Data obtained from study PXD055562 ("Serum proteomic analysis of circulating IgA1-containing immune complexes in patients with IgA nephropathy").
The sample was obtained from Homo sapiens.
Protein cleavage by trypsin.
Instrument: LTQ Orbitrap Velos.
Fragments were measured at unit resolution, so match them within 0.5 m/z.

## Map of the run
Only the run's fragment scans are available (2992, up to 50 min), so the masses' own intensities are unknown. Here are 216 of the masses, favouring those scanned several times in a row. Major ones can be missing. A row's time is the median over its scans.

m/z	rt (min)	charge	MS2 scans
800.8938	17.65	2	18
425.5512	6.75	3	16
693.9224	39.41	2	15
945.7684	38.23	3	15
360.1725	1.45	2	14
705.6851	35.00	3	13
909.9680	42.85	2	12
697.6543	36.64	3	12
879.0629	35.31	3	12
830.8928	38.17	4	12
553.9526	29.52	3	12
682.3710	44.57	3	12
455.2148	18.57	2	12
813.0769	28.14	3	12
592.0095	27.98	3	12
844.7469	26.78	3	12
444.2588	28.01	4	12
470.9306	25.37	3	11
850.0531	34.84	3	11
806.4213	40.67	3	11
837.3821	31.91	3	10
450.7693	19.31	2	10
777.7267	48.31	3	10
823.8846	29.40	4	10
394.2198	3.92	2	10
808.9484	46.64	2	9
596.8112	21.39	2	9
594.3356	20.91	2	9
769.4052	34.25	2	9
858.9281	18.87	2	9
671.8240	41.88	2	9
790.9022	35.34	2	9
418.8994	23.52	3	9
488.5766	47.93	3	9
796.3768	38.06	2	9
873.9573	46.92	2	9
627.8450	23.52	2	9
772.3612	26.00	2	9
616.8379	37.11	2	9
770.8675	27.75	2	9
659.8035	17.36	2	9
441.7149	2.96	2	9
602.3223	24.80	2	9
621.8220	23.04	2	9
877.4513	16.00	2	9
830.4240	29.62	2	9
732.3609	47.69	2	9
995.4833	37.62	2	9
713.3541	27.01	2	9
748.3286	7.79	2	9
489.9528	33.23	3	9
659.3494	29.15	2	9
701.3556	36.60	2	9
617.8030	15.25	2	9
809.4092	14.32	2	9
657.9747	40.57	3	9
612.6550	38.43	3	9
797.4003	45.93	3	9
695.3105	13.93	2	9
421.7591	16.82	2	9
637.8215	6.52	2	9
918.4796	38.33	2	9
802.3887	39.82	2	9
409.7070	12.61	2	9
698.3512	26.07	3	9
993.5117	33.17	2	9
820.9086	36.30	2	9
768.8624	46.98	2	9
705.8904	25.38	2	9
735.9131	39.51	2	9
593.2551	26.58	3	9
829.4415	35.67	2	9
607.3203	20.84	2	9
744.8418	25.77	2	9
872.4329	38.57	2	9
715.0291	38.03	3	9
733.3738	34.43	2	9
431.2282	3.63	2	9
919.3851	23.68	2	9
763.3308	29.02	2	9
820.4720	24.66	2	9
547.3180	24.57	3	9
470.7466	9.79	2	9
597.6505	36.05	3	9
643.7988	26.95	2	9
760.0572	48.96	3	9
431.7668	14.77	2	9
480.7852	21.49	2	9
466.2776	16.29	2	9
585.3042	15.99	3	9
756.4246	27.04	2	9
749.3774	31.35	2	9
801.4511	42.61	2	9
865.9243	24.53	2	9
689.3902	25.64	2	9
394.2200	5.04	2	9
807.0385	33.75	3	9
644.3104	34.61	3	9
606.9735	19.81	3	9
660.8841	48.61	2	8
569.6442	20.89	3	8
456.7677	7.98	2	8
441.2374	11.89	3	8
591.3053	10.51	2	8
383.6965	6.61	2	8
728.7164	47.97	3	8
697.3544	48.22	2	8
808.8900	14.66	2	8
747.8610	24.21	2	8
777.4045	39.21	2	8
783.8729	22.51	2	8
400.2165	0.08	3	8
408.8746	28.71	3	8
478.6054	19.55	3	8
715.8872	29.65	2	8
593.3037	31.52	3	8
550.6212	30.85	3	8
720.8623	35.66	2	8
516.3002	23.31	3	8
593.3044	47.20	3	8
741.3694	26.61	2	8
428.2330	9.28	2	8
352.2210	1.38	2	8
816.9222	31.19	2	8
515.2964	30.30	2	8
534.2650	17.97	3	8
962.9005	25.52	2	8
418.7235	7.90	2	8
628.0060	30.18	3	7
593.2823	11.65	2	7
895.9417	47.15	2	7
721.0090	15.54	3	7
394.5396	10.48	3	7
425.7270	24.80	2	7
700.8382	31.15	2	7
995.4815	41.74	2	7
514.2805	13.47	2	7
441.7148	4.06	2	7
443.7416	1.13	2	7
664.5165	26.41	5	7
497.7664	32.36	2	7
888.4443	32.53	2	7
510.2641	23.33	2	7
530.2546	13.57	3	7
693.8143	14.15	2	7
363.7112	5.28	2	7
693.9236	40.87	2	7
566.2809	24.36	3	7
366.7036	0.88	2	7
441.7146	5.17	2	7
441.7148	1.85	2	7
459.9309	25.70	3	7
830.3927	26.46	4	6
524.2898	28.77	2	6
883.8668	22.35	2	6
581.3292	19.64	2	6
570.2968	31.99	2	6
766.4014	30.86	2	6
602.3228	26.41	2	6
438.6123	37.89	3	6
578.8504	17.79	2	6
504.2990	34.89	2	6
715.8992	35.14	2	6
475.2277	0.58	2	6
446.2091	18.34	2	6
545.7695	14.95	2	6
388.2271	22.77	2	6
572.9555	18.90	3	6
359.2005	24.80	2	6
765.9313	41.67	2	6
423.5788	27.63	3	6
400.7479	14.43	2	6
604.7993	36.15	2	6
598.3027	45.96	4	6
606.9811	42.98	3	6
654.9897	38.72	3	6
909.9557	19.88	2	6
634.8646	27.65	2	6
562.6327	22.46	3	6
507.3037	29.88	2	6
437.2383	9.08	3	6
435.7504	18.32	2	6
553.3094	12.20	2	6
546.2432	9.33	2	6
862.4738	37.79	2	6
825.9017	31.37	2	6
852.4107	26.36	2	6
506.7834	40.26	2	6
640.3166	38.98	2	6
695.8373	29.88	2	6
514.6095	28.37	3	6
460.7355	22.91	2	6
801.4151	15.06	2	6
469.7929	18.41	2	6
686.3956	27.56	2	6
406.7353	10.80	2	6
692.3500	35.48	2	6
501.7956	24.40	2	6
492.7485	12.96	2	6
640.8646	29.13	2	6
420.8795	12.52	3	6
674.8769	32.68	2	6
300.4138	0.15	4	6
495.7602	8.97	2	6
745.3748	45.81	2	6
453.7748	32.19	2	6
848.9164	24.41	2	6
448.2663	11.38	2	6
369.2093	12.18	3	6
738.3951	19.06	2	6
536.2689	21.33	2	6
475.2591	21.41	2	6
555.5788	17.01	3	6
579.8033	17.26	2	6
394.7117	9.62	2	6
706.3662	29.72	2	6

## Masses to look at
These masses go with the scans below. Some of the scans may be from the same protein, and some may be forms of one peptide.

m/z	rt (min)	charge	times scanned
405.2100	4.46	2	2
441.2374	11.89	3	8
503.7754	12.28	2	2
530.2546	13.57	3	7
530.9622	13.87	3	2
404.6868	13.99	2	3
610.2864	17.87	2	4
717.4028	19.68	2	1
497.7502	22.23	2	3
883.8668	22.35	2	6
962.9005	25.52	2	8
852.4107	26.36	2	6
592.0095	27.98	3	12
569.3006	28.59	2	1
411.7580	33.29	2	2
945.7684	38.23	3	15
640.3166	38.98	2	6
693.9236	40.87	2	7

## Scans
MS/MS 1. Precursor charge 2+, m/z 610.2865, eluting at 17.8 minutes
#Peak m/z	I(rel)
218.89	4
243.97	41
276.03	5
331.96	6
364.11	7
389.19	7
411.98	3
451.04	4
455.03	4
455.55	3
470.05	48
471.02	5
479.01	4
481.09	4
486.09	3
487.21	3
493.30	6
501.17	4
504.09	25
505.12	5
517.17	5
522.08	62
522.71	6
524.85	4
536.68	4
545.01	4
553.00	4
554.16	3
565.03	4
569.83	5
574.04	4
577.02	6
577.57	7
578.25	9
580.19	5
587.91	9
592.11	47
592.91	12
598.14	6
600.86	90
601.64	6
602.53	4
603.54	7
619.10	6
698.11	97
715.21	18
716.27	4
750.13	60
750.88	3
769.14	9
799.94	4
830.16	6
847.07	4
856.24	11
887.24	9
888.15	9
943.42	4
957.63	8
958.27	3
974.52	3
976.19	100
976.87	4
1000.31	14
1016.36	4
Matches:
  YVTSAPMPEPQ (high, 99%)
Labelled peaks:
| m/z | ion |
|---|---|
| 976.19 | b9 |
| 698.11 | y6 |
| 600.86 | prec-H2O++ |
| 522.08 | b5 |
| 750.13 | b7 |
| 470.05 | y4 |
| 243.97 | y2 |
| 504.09 | b5-H2O |
| 856.24 | y8 |
| 769.14 | y7 |
| 364.11 | b3 |
| 619.10 | b6 |
| 471.02 | y4 iso1 |
| 505.12 | b5-H2O iso1 |
| 451.04 | b4 |
| 958.27 | b9-H2O |

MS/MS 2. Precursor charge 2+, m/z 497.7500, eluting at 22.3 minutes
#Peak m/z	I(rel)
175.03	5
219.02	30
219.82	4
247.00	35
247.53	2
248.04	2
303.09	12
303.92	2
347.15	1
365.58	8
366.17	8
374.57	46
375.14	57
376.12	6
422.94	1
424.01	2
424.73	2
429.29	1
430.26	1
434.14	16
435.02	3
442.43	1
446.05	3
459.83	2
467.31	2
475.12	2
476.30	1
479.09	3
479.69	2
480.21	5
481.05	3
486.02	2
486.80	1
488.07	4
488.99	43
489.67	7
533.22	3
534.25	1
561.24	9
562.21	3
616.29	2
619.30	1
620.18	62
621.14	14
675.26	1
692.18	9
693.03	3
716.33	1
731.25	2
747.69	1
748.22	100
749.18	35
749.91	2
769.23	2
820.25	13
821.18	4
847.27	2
Matches:
  FVQWMQR (high, 99%)
Labelled peaks:
| m/z | ion |
|---|---|
| 748.22 | y5 |
| 620.18 | y4 |
| 375.14 | b3 |
| 374.57 | y5++ |
| 488.99 | prec-H2O++ |
| 749.18 | y5 iso1 |
| 247.00 | b2 |
| 219.02 | a2 |
| 434.14 | y3 |
| 621.14 | y4 iso1 |
| 820.25 | b6 |
| 303.09 | y2 |
| 561.24 | b4 |
| 692.18 | b5 |
| 376.12 | b3 iso1 |
| 175.03 | y1 |
| 821.18 | b6 iso1 |
| 693.03 | b5 iso1 |
| 562.21 | b4 iso1 |
| 435.02 | y3 iso1 |
| 533.22 | a4 |
| 847.27 | y6 |

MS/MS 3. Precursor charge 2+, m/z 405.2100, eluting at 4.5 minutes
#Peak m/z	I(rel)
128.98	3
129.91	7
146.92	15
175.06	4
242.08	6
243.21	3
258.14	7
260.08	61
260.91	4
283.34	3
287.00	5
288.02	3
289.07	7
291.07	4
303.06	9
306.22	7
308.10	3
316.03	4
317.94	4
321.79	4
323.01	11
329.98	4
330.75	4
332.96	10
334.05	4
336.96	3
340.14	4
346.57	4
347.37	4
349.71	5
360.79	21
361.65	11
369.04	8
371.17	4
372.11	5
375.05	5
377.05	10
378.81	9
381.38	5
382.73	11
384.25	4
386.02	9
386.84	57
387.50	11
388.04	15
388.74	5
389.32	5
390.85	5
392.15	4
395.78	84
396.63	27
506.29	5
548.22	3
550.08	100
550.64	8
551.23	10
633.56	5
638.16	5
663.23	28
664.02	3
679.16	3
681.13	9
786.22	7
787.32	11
Matches:
  FEGDTLK (very low, 25%)
  PHADELK (very low, 10%)
Different peptides fit this precursor.
Labelled peaks under the best match:
| m/z | ion |
|---|---|
| 550.08 | b5 |
| 395.78 | prec-H2O++ |
| 260.08 | y2 |
| 663.23 | b6 |
| 146.92 | y1 |
| 242.08 | y2-H2O |
| 316.03 | b3-H2O |
| 128.98 | y1-H2O |

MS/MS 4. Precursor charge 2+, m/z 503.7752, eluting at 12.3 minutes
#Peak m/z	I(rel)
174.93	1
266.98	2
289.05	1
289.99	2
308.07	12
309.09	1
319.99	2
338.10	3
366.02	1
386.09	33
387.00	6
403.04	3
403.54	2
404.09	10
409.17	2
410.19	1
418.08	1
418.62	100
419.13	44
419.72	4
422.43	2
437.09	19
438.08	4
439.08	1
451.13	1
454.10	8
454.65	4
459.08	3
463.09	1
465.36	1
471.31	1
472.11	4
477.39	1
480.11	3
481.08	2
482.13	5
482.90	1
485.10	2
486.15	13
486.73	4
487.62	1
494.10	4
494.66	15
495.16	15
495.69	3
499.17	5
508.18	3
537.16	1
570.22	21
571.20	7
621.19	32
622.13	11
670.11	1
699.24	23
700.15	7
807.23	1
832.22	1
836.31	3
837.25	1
Matches:
  VAHEALPNR (high, 99%)
Labelled peaks:
| m/z | ion |
|---|---|
| 418.62 | y7++ |
| 386.09 | y3 |
| 621.19 | b6 |
| 699.24 | y6 |
| 570.22 | y5 |
| 437.09 | b4 |
| 494.66 | prec-H2O++ |
| 308.07 | b3 |
| 622.13 | b6 iso1 |
| 454.10 | y8++ |
| 571.20 | y5 iso1 |
| 700.15 | y6 iso1 |
| 387.00 | y3 iso1 |
| 499.17 | y4 |
| 482.13 | y4-NH3 |
| 438.08 | b4 iso1 |
| 480.11 | a5 |
| 836.31 | y7 |
| 508.18 | b5 |
| 409.17 | a4 |
| 837.25 | y7 iso1 |

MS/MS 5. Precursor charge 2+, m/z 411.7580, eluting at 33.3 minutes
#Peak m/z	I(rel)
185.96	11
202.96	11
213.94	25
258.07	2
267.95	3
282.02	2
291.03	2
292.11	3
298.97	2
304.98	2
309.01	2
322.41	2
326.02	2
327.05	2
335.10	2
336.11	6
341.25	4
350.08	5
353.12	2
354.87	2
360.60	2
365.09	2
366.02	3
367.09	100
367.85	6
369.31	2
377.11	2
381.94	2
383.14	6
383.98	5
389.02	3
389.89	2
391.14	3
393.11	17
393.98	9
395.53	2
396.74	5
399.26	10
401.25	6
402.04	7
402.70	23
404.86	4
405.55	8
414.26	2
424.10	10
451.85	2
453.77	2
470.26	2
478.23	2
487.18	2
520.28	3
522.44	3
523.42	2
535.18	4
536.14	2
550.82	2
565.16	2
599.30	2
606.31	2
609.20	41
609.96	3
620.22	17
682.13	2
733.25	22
Matches:
  NVPLPVIA (fairly high, 85%)
Labelled peaks:
| m/z | ion |
|---|---|
| 609.20 | y6 |
| 213.94 | b2 |
| 402.70 | prec-H2O++ |
| 733.25 | b7 |
| 620.22 | b6 |
| 202.96 | y2 |
| 185.96 | a2 |
| 399.26 | y4 |
| 424.10 | b4 |

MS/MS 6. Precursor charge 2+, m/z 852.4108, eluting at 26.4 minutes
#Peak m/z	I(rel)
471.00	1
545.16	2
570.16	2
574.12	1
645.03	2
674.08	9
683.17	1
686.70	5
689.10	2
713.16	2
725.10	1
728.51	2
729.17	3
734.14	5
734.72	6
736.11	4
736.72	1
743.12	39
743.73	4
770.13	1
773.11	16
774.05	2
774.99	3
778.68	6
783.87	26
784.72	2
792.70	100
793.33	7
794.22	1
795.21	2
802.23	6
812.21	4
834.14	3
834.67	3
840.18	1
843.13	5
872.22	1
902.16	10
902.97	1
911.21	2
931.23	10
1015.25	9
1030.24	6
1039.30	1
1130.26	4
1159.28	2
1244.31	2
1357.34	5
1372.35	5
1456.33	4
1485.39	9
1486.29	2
Matches:
  KCDPTEVELDNQIVT (high, 99%)
Labelled peaks:
| m/z | ion |
|---|---|
| 792.70 | b14++ |
| 743.12 | b13++ |
| 783.87 | b14-H2O++ |
| 773.11 | b7 |
| 931.23 | y8 |
| 902.16 | b8 |
| 674.08 | b6 |
| 1015.25 | b9 |
| 1485.39 | b13 |
| 802.23 | y7 |
| 1030.24 | y9 |
| 686.70 | b12++ |
| 843.13 | prec-H2O++ |
| 1372.35 | b12 |
| 1357.34 | y12 |
| 1130.26 | b10 |
| 689.10 | y6 |
| 774.05 | b7 iso1 |
| 1244.31 | b11 |
| 1486.29 | b13 iso1 |
| 574.12 | y5 |
| 902.97 | b8 iso1 |

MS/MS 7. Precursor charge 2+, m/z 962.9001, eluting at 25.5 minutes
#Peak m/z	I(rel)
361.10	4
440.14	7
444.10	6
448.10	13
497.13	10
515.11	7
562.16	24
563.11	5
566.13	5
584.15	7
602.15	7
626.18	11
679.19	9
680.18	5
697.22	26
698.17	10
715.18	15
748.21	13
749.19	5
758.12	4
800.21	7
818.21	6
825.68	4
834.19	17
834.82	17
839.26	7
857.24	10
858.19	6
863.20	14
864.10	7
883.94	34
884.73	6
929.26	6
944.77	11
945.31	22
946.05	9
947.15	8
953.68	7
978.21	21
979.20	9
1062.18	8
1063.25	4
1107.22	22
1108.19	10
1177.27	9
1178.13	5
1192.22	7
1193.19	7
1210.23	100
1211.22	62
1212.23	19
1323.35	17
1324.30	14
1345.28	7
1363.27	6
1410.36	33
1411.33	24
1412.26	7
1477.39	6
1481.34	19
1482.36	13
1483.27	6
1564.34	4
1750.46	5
Matches:
  SAVGEASICEDDWNSGER (high, 99%)
Labelled peaks:
| m/z | ion |
|---|---|
| 1210.23 | y10 |
| 1211.22 | y10 iso1 |
| 883.94 | y16++ |
| 1410.36 | y12 |
| 697.22 | b8-H2O |
| 1411.33 | y12 iso1 |
| 562.16 | y5 |
| 1107.22 | y9 |
| 978.21 | y8 |
| 1481.34 | y13 |
| 1323.35 | y11 |
| 834.19 | y15++ |
| 715.18 | b8 |
| 1324.30 | y11 iso1 |
| 863.20 | y7 |
| 1482.36 | y13 iso1 |
| 448.10 | y4 |
| 748.21 | y6 |
| 1108.19 | y9 iso1 |
| 698.17 | b8-H2O iso1 |
| 497.13 | b6-H2O |
| 979.20 | y8 iso1 |
| 1177.27 | b12 |
| 1062.18 | b11 |
| 953.68 | prec-H2O++ |
| 515.11 | b6 |
| 1193.19 | y10-NH3 |
| 800.21 | b9-H2O |
| 864.10 | y7 iso1 |
| 602.15 | b7 |
| 584.15 | b7-H2O |
| 1345.28 | b13-H2O |
| 1192.22 | y10-H2O |
| 1477.39 | b14 |
| 1363.27 | b13 |
| 444.10 | b5 |
| 818.21 | b9 |
| 929.26 | b10-H2O |
| 563.11 | y5 iso1 |
| 1750.46 | b17 |
| 1178.13 | b12 iso1 |
| 749.19 | y6 iso1 |
| 361.10 | y3 |
| 1564.34 | b15 |
| 1063.25 | b11 iso1 |

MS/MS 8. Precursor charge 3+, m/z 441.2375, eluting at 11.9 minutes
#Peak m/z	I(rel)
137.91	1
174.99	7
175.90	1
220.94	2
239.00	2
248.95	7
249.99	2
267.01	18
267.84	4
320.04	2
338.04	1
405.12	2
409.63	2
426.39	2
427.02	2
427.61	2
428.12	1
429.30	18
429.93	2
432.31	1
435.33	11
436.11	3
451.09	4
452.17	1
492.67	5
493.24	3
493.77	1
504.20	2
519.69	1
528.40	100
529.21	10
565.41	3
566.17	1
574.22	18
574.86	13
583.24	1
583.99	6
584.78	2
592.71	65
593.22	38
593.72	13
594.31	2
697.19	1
Matches:
  HEALPNRVTER (high, 99%)
Labelled peaks:
| m/z | ion |
|---|---|
| 528.40 | y9++ |
| 592.71 | y10++ |
| 267.01 | b2 |
| 574.22 | b10++ |
| 435.33 | prec-H2O+++ |
| 248.95 | b2-H2O |
| 174.99 | y1 |
| 492.67 | y8++ |
| 451.09 | b4 |
| 504.20 | y4 |
| 239.00 | a2 |
| 220.94 | y5+++ |
| 452.17 | b4 iso1 |

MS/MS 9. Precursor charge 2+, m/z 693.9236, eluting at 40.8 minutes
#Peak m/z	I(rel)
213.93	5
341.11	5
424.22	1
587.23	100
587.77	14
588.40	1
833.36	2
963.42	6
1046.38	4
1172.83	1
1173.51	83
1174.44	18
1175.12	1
Against scan 5, the neutral mass is about 564.33 Da heavier. The peaks in common include scan 5's b2 and b4. Shifted by that mass: scan 5's y4 to 963.42 (y9 here), y6 to 1173.51 (y11 here).
Matches:
  NVPLPVIAELPPK (fairly high, 90%)
Labelled peaks:
| m/z | ion |
|---|---|
| 587.23 | y11++ |
| 1173.51 | y11 |
| 1174.44 | y11 iso1 |
| 963.42 | y9 |
| 213.93 | b2 |
| 341.11 | y3 |
| 1046.38 | b10 |
| 424.22 | b4 |

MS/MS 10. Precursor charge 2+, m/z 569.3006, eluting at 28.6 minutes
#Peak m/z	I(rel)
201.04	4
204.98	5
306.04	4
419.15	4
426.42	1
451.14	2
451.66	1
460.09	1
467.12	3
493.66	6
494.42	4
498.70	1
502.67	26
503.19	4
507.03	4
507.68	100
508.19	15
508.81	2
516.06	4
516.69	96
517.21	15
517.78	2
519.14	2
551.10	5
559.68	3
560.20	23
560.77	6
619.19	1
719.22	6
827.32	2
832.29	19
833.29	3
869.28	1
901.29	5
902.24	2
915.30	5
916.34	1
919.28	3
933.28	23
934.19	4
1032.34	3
Matches:
  YFAHSILTVS (high, 99%)
Labelled peaks:
| m/z | ion |
|---|---|
| 507.68 | b9-H2O++ |
| 516.69 | b9++ |
| 560.20 | prec-H2O++ |
| 933.28 | b8 |
| 832.29 | b7 |
| 719.22 | b6 |
| 915.30 | b8-H2O |
| 204.98 | y2 |
| 419.15 | y4 |
| 306.04 | y3 |
| 934.19 | b8 iso1 |
| 1032.34 | b9 |
| 467.12 | b8++ |
| 833.29 | b7 iso1 |
| 519.14 | b4 |

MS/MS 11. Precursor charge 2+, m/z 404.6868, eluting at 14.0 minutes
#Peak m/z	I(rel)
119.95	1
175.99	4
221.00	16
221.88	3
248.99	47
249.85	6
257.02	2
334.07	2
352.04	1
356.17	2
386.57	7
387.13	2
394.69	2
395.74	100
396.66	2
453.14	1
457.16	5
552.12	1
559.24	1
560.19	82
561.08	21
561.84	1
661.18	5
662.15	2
Matches:
  FTCTVTH (high, 99%)
Labelled peaks:
| m/z | ion |
|---|---|
| 395.74 | prec-H2O++ |
| 560.19 | y5 |
| 248.99 | b2 |
| 561.08 | y5 iso1 |
| 221.00 | a2 |
| 661.18 | y6 |
| 457.16 | y4 |
| 334.07 | b3-H2O |
| 662.15 | y6 iso1 |
| 257.02 | y2 |
| 453.14 | b4 |
| 352.04 | b3 |
| 552.12 | b5 |

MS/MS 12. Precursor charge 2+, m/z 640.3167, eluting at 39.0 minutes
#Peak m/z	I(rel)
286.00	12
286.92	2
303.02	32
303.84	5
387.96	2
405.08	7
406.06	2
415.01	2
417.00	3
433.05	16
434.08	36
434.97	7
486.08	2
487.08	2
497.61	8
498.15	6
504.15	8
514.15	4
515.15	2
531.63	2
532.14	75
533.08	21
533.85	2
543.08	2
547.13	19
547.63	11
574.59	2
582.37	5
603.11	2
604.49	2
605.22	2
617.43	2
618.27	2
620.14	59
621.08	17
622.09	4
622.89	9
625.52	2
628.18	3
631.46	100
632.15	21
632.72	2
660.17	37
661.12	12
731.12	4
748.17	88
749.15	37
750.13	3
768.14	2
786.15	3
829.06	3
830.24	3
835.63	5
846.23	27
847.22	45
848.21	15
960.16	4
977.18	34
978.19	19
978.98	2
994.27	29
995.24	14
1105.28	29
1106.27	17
Relative to scan 2, this peptide measures about 285.13 Da heavier. Shared peaks include that scan's y2, y3, y4, y5 and y6. Shifted by that mass: scan 2's b2 to 532.14 (b5 here), b3 to 660.17 (b6 here), b4 to 846.23 (b7 here), b5 to 977.18 (b8 here), b6 to 1105.28 (b9 here).
Matches:
  ADVFVQWMQR (high, 99%)
Labelled peaks:
| m/z | ion |
|---|---|
| 631.46 | prec-H2O++ |
| 748.17 | y5 |
| 532.14 | b5 |
| 620.14 | y4 |
| 847.22 | y6 |
| 660.17 | b6 |
| 749.15 | y5 iso1 |
| 434.08 | y3 |
| 977.18 | b8 |
| 303.02 | y2 |
| 1105.28 | b9 |
| 994.27 | y7 |
| 846.23 | b7 |
| 533.08 | b5 iso1 |
| 978.19 | b8 iso1 |
| 547.13 | y8++ |
| 1106.27 | b9 iso1 |
| 621.08 | y4 iso1 |
| 433.05 | b4 |
| 848.21 | y6 iso1 |
| 995.24 | y7 iso1 |
| 661.12 | b6 iso1 |
| 286.00 | b3 |
| 504.15 | a5 |
| 497.61 | y7++ |
| 405.08 | a4 |
| 434.97 | y3 iso1 |
| 514.15 | b5-H2O |
| 731.12 | y5-NH3 |
| 417.00 | y3-NH3 |
| 603.11 | y4-NH3 |
| 415.01 | b4-H2O |
| 515.15 | b5-H2O iso1 |

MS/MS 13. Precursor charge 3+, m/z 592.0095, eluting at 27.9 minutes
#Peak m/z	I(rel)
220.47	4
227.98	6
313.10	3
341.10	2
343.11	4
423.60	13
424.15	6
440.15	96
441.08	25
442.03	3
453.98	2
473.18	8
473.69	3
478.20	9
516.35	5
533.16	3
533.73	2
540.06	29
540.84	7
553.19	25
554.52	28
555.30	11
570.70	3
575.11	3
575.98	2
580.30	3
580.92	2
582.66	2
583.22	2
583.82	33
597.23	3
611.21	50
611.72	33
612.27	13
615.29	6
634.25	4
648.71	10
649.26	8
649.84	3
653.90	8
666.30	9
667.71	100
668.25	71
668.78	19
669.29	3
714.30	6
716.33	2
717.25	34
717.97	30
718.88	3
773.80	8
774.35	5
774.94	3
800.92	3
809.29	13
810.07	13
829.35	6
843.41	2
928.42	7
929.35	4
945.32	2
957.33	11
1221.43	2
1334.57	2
Matches:
  GVALHRPDVYLLPPAR (high, 99%)
Labelled peaks:
| m/z | ion |
|---|---|
| 667.71 | b12++ |
| 440.15 | y4 |
| 611.21 | b11++ |
| 717.25 | y12++ |
| 540.06 | y14+++ |
| 554.52 | b10++ |
| 441.08 | y4 iso1 |
| 553.19 | y5 |
| 423.60 | b8++ |
| 809.29 | y14++ |
| 648.71 | y11++ |
| 478.20 | b5 |
| 666.30 | y6 |
| 473.18 | b9++ |
| 773.80 | y13++ |
| 928.42 | y8 |
| 829.35 | y7 |
| 714.30 | b7-NH3 |
| 516.35 | y13+++ |
| 634.25 | b6 |
| 929.35 | y8 iso1 |
| 343.11 | y3 |
| 570.70 | y10++ |
| 313.10 | a4 |
| 716.33 | b13++ |
| 341.10 | b4 |
| 1334.57 | b12 |
| 945.32 | b9 |

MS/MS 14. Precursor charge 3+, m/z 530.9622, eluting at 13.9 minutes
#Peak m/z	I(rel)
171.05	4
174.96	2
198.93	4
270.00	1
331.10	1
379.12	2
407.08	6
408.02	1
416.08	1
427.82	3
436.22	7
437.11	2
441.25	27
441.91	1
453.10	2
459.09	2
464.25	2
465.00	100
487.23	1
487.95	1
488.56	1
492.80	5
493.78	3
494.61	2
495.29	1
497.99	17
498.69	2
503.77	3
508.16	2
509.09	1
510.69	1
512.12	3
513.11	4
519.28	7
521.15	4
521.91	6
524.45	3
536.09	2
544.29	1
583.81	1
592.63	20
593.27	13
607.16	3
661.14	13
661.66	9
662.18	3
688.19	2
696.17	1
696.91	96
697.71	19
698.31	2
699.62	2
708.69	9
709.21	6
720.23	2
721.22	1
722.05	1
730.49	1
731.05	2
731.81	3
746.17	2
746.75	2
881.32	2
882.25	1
Compared with scan 8, the neutral mass is about 269.17 Da heavier. The peaks in common include scan 8's y8++ and y10++. Shifted by that mass, divided by the ion's charge: scan 8's b4 to 720.23 (b7 here), b10++ to 708.69 (b13++ here).
Matches:
  VVAHEALPNRVTER (high, 99%)
Labelled peaks:
| m/z | ion |
|---|---|
| 465.00 | y12+++ |
| 696.91 | y12++ |
| 441.25 | y11+++ |
| 592.63 | y10++ |
| 497.99 | y13+++ |
| 661.14 | y11++ |
| 708.69 | b13++ |
| 436.22 | y7++ |
| 407.08 | b4 |
| 492.80 | y8++ |
| 607.16 | b6 |
| 720.23 | b7 |
| 408.02 | b4 iso1 |
| 721.22 | b7 iso1 |

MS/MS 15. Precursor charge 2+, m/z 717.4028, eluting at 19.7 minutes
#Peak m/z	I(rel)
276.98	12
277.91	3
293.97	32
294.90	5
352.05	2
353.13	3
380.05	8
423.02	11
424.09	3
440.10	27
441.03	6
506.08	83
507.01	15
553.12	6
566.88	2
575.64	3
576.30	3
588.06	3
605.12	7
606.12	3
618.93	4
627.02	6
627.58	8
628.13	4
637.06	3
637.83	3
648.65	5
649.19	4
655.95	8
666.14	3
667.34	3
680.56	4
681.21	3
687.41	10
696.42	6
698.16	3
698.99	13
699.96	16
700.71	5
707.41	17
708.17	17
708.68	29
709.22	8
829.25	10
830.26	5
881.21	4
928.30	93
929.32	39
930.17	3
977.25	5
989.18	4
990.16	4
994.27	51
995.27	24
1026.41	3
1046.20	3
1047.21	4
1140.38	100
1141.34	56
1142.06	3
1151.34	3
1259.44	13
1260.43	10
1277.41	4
Relative to scan 13, the neutral mass is about 340.22 Da lighter. Recurring here: scan 13's y4, y5, y6, y7, y8 and y11++. Shifted by that mass: scan 13's b6 to 293.97 (b2 here), b9 to 605.12 (b5 here), b12 to 994.27 (b8 here).
Matches:
  HRPDVYLLPPAR (high, 99%)
Labelled peaks:
| m/z | ion |
|---|---|
| 1140.38 | y10 |
| 928.30 | y8 |
| 506.08 | b4 |
| 1141.34 | y10 iso1 |
| 994.27 | b8 |
| 929.32 | y8 iso1 |
| 293.97 | b2 |
| 440.10 | y4 |
| 995.27 | b8 iso1 |
| 708.17 | prec-H2O++ |
| 507.01 | b4 iso1 |
| 1259.44 | b11 |
| 276.98 | b2-NH3 |
| 423.02 | y4-NH3 |
| 829.25 | y7 |
| 1260.43 | b11 iso1 |
| 605.12 | b5 |
| 441.03 | y4 iso1 |
| 553.12 | y5 |
| 830.26 | y7 iso1 |
| 977.25 | b8-NH3 |
| 648.65 | y11++ |
| 881.21 | b7 |
| 666.14 | y6 |
| 424.09 | y4-NH3 iso1 |
| 1026.41 | y9-NH3 |
| 606.12 | b5 iso1 |
| 588.06 | b5-NH3 |

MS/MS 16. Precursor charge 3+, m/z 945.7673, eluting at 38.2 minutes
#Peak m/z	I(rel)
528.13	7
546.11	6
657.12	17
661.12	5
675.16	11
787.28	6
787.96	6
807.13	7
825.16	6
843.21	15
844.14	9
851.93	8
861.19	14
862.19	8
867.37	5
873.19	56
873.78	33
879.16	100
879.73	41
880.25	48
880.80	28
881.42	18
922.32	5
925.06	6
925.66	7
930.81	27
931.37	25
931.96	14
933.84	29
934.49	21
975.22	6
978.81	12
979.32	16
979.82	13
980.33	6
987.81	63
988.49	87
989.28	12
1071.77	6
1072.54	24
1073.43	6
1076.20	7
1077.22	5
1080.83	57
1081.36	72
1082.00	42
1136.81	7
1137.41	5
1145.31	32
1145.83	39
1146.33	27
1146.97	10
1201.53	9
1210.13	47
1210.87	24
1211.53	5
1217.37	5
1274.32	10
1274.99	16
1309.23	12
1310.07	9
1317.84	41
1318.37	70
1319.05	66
Matches:
  TVSEEEWNTGETYTCVVAHEALPNR (fairly high, 90%)
Labelled peaks:
| m/z | ion |
|---|---|
| 879.16 | y23+++ |
| 1081.36 | y19++ |
| 1318.37 | y23++ |
| 987.81 | y18++ |
| 1210.13 | y21++ |
| 1145.83 | y20++ |
| 930.81 | y17++ |
| 657.12 | b6-H2O |
| 1274.99 | y22++ |
| 861.19 | b7 |
| 1309.23 | y23-H2O++ |
| 675.16 | b6 |
| 1274.32 | b23++ |
| 851.93 | y15++ |
| 862.19 | b7 iso1 |
| 528.13 | b5-H2O |
| 787.28 | y14++ |
| 546.11 | b5 |
| 975.22 | b8 |

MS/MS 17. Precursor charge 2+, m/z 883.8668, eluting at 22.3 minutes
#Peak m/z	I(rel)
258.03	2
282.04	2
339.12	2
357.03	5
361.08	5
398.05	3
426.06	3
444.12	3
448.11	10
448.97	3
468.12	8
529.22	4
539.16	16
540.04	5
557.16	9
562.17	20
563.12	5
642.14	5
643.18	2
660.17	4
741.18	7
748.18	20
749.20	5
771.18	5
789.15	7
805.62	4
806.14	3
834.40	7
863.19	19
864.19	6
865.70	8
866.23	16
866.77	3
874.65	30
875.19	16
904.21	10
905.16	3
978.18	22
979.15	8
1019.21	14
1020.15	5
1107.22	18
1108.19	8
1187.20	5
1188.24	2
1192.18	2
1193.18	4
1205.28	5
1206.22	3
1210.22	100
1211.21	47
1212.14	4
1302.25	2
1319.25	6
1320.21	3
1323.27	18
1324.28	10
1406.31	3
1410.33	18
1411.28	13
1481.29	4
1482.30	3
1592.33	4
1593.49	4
Relative to scan 7, this peptide measures about 158.07 Da lighter. The peaks in common include scan 7's y7, y8, y9, y10, y11, y12, y13 and y15++. Shifted by that mass: that scan's b6 to 357.03 (b4 here), b7 to 444.12 (b5 here), b8 to 557.16 (b6 here), b9 to 660.17 (b7 here), b11 to 904.21 (b9 here).
Matches:
  VGEASICEDDWNSGER (high, 99%)
Labelled peaks:
| m/z | ion |
|---|---|
| 1210.22 | y10 |
| 1211.21 | y10 iso1 |
| 874.65 | prec-H2O++ |
| 978.18 | y8 |
| 562.17 | y5 |
| 748.18 | y6 |
| 863.19 | y7 |
| 1107.22 | y9 |
| 1410.33 | y12 |
| 1323.27 | y11 |
| 539.16 | b6-H2O |
| 1019.21 | b10 |
| 1411.28 | y12 iso1 |
| 448.11 | y4 |
| 904.21 | b9 |
| 1324.28 | y11 iso1 |
| 557.16 | b6 |
| 1108.19 | y9 iso1 |
| 979.15 | y8 iso1 |
| 834.40 | y15++ |
| 741.18 | y13++ |
| 789.15 | b8 |
| 1319.25 | b12 |
| 864.19 | y7 iso1 |
| 771.18 | b8-H2O |
| 540.04 | b6-H2O iso1 |
| 749.20 | y6 iso1 |
| 642.14 | b7-H2O |
| 563.12 | y5 iso1 |
| 361.08 | y3 |
| 357.03 | b4 |
| 1020.15 | b10 iso1 |
| 1205.28 | b11 |
| 1193.18 | y10-NH3 |
| 805.62 | y14++ |
| 1481.29 | y13 |
| 529.22 | a6 |
| 660.17 | b7 |
| 444.12 | b5 |
| 1406.31 | b13 |
| 1206.22 | b11 iso1 |
| 1320.21 | b12 iso1 |
| 905.16 | b9 iso1 |
| 1482.30 | y13 iso1 |
| 426.06 | b5-H2O |
| 448.97 | y4 iso1 |
| 643.18 | b7-H2O iso1 |
| 1192.18 | y10-H2O |
| 258.03 | a3 |
| 1302.25 | b12-NH3 |
| 339.12 | b4-H2O |

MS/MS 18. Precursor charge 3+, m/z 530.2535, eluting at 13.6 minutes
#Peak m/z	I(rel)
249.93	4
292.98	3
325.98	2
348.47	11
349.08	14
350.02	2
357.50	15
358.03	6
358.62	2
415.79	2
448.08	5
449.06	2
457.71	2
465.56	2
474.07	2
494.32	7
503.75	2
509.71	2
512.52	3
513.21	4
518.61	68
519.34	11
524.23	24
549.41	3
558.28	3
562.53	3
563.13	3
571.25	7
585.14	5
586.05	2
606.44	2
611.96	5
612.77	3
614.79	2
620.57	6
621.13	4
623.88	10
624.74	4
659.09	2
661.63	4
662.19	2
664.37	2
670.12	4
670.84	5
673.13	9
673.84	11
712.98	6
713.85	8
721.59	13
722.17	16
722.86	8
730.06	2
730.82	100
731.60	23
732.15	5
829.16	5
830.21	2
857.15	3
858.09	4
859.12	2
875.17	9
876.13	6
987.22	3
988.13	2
Matches:
  KDVMQGTDEHVVCK (high, 99%)
Labelled peaks:
| m/z | ion |
|---|---|
| 730.82 | y13++ |
| 524.23 | prec-H2O+++ |
| 357.50 | y6++ |
| 349.08 | y3 |
| 721.59 | b13++ or y13-H2O++ |
| 623.88 | y11++ |
| 673.13 | y12++ |
| 875.17 | b8 |
| 571.25 | b10++ |
| 876.13 | b8 iso1 |
| 448.08 | y4 |
| 829.16 | y7 |
| 249.93 | y2 |
| 558.28 | y10++ |
| 465.56 | y8++ |
| 474.07 | b4 |
| 830.21 | y7 iso1 |
| 449.06 | y4 iso1 |
| 350.02 | y3 iso1 |

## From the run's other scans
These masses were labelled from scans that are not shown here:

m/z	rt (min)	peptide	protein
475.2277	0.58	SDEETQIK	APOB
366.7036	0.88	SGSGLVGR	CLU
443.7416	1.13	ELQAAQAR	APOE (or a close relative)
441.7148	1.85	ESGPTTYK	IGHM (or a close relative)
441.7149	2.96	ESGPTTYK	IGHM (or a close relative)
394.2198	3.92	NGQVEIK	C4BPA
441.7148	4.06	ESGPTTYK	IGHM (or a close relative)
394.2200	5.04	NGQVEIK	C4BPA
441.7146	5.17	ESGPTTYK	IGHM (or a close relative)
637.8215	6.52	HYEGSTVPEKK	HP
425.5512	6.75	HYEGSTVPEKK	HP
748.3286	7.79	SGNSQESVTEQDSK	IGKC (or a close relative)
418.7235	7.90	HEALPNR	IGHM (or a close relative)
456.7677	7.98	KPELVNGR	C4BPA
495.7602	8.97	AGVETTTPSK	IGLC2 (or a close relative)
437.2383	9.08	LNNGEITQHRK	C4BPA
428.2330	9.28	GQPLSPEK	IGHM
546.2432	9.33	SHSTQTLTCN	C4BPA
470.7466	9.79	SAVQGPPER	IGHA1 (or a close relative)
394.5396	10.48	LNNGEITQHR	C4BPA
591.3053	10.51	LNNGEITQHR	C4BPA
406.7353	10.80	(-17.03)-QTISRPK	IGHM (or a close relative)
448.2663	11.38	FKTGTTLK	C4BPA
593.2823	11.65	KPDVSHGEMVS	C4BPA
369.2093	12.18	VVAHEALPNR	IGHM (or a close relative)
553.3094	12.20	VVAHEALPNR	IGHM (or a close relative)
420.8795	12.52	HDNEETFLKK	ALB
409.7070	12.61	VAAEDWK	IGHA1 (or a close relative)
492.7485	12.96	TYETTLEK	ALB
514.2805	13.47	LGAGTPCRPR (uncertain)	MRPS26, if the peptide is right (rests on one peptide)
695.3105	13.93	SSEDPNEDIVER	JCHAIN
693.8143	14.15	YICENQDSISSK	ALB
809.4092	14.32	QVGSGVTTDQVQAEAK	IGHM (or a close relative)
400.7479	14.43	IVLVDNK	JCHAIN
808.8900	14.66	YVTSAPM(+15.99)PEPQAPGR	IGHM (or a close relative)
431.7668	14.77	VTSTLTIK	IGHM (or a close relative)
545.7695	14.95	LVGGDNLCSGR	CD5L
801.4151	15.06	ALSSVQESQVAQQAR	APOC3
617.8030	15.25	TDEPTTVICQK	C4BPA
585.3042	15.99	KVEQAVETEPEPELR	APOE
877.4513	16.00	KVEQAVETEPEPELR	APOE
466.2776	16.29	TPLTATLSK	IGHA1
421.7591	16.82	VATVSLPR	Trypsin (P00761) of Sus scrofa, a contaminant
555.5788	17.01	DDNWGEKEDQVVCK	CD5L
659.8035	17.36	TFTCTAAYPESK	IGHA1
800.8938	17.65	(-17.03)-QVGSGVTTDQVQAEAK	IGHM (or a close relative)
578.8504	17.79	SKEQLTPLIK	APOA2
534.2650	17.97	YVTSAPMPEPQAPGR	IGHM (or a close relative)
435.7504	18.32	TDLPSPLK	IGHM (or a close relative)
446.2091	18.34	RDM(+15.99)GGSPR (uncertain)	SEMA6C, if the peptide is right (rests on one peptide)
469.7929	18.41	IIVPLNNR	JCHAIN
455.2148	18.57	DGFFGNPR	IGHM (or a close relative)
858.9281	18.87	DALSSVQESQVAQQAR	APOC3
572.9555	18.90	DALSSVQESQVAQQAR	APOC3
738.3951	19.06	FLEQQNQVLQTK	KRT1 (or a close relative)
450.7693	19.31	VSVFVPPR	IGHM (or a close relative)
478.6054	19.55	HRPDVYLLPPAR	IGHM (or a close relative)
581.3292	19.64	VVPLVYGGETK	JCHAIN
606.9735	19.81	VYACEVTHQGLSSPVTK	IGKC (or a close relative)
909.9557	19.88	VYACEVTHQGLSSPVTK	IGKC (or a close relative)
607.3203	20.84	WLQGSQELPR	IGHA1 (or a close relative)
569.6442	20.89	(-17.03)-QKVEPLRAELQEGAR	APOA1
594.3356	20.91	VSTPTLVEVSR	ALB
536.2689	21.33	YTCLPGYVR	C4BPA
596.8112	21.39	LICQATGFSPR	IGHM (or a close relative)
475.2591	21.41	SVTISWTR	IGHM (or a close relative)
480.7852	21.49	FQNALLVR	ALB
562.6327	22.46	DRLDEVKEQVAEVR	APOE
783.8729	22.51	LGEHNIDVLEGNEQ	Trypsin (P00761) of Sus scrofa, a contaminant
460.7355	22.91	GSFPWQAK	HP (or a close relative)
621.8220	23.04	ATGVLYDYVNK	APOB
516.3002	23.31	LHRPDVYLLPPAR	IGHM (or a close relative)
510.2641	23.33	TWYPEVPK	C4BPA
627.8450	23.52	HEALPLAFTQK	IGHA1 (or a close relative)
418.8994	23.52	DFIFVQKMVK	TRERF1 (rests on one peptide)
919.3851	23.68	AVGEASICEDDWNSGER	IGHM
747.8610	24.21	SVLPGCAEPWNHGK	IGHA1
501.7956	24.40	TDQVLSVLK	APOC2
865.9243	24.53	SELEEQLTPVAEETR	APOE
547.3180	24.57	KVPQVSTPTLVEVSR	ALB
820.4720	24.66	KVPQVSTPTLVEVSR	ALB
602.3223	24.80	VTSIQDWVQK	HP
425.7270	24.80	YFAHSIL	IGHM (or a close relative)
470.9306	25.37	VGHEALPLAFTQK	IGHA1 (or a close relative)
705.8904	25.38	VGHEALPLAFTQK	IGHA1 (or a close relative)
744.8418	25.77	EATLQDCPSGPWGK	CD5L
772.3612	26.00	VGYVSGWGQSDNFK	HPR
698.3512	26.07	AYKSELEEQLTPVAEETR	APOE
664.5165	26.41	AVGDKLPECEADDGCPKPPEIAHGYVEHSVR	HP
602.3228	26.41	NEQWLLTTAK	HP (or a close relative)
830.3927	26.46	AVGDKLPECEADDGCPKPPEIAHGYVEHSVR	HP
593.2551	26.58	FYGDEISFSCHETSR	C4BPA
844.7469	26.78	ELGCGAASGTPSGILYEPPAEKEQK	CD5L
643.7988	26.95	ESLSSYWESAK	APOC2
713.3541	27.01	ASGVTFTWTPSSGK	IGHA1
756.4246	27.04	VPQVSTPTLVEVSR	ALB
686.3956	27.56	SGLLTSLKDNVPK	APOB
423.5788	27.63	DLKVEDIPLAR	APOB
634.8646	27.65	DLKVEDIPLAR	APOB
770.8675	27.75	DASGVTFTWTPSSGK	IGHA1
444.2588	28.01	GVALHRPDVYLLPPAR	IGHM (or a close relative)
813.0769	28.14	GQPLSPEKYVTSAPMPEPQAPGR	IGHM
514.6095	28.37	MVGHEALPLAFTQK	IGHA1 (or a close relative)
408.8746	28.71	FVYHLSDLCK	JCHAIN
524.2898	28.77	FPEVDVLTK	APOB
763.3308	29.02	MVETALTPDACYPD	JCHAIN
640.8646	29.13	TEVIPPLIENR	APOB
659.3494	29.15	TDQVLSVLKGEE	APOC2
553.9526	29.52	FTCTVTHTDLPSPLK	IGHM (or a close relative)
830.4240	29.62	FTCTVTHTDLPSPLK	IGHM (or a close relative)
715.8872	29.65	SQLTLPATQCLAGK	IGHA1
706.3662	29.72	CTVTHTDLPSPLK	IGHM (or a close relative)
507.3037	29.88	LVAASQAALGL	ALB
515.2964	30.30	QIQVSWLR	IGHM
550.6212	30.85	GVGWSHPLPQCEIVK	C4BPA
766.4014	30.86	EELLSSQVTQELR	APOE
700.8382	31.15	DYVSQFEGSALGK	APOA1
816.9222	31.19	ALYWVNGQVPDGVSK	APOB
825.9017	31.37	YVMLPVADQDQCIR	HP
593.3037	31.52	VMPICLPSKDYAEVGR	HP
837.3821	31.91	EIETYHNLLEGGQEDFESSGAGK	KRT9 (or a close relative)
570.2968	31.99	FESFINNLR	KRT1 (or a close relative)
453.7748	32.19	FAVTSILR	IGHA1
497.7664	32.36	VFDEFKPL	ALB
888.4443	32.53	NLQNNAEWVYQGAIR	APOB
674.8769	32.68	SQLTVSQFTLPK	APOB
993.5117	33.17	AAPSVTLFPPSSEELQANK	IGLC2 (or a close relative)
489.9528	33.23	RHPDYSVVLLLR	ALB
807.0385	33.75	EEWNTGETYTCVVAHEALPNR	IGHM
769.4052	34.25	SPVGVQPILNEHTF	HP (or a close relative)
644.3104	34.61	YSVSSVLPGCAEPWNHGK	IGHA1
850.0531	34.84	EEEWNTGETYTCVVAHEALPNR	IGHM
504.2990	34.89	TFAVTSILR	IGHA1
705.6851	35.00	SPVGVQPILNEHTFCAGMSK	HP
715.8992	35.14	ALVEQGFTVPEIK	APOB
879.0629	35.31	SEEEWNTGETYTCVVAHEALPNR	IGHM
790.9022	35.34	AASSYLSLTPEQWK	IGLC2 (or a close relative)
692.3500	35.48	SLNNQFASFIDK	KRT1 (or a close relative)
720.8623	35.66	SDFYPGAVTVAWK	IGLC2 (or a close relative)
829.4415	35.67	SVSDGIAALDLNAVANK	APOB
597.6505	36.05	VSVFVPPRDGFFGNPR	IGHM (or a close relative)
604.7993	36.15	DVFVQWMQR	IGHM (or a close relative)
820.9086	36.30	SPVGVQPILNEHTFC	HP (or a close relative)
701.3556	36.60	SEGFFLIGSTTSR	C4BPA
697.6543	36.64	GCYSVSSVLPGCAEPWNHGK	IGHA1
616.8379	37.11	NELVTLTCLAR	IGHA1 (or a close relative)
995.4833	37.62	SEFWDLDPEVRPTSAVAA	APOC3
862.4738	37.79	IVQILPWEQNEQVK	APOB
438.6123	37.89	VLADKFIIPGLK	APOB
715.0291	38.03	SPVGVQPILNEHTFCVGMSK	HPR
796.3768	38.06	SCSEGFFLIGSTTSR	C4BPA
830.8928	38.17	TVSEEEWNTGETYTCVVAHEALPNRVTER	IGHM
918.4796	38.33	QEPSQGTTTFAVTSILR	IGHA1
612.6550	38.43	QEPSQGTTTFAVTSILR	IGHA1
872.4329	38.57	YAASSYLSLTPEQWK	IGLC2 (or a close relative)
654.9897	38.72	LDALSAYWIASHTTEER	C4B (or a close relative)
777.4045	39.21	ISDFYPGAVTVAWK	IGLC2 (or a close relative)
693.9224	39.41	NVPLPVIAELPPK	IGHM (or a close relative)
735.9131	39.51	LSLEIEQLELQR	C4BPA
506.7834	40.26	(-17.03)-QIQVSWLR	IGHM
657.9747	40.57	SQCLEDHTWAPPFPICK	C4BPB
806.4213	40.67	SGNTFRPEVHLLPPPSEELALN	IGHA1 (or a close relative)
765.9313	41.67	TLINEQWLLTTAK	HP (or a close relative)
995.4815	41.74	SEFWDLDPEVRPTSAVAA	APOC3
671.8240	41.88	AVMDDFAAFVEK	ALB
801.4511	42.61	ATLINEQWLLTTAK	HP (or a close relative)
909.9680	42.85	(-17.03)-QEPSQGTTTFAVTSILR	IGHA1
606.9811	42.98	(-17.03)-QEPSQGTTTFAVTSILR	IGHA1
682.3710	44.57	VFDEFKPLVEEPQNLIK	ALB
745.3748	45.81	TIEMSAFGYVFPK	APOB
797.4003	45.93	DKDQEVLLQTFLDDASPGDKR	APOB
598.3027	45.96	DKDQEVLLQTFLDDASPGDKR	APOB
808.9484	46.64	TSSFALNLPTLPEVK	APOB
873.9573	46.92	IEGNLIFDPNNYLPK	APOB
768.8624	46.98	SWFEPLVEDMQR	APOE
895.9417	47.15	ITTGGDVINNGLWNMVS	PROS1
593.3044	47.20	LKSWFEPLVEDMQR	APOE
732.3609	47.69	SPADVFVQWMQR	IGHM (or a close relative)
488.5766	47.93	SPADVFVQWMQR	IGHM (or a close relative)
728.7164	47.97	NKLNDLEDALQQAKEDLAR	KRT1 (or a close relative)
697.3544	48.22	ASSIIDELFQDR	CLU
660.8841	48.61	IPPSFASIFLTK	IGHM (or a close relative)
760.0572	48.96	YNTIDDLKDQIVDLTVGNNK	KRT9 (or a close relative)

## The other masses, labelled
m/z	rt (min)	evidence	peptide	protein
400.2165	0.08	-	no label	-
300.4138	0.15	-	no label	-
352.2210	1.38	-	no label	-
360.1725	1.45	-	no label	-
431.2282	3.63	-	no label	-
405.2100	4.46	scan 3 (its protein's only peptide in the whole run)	FEGDTLK (only a guess)	CSMD1, if the peptide is right (rests on one peptide)
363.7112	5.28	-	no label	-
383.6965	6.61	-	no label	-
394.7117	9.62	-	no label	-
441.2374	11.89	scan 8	HEALPNRVTER	IGHM (or a close relative)
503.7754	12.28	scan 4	VAHEALPNR	IGHM (or a close relative)
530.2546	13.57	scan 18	KDVMQGTDEHVVCK	IGHM
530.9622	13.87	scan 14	VVAHEALPNRVTER	IGHM (or a close relative)
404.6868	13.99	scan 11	FTCTVTH	IGHM (or a close relative)
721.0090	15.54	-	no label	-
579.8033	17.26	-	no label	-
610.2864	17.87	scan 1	YVTSAPMPEPQ	IGHM (or a close relative)
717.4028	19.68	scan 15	HRPDVYLLPPAR	IGHM (or a close relative)
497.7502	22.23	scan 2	FVQWMQR	IGHM (or a close relative)
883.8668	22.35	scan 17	VGEASICEDDWNSGER	IGHM
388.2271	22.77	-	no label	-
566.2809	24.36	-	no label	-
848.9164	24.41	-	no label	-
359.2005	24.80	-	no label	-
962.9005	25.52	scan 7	SAVGEASICEDDWNSGER	IGHM
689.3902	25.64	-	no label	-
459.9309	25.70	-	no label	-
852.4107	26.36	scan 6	KCDPTEVELDNQIVT	JCHAIN
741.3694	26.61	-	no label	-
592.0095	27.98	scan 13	GVALHRPDVYLLPPAR	IGHM (or a close relative)
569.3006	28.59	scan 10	YFAHSILTVS	IGHM (or a close relative)
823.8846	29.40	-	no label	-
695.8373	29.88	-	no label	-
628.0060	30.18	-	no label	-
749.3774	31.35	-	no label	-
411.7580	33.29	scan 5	NVPLPVIA	IGHM (or a close relative)
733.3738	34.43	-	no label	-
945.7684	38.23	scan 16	TVSEEEWNTGETYTCVVAHEALPNR	IGHM
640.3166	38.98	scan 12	ADVFVQWMQR	IGHM (or a close relative)
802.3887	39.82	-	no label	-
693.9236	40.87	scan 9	NVPLPVIAELPPK	IGHM (or a close relative)
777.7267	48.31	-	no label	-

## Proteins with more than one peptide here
- Scans 1, 2, 4, 5, 7, 8, 9, 10, 11, 12, 13, 14, 15, 16, 17 and 18: 16 peptides of Immunoglobulin heavy constant mu (IGHM, P01871). These scans cover residues 76-89, 100-112, 283-307, 323-338, 359-368, 377-387 and 392-427 of its 474 residues. 12 of the peptides could also come from a close relative.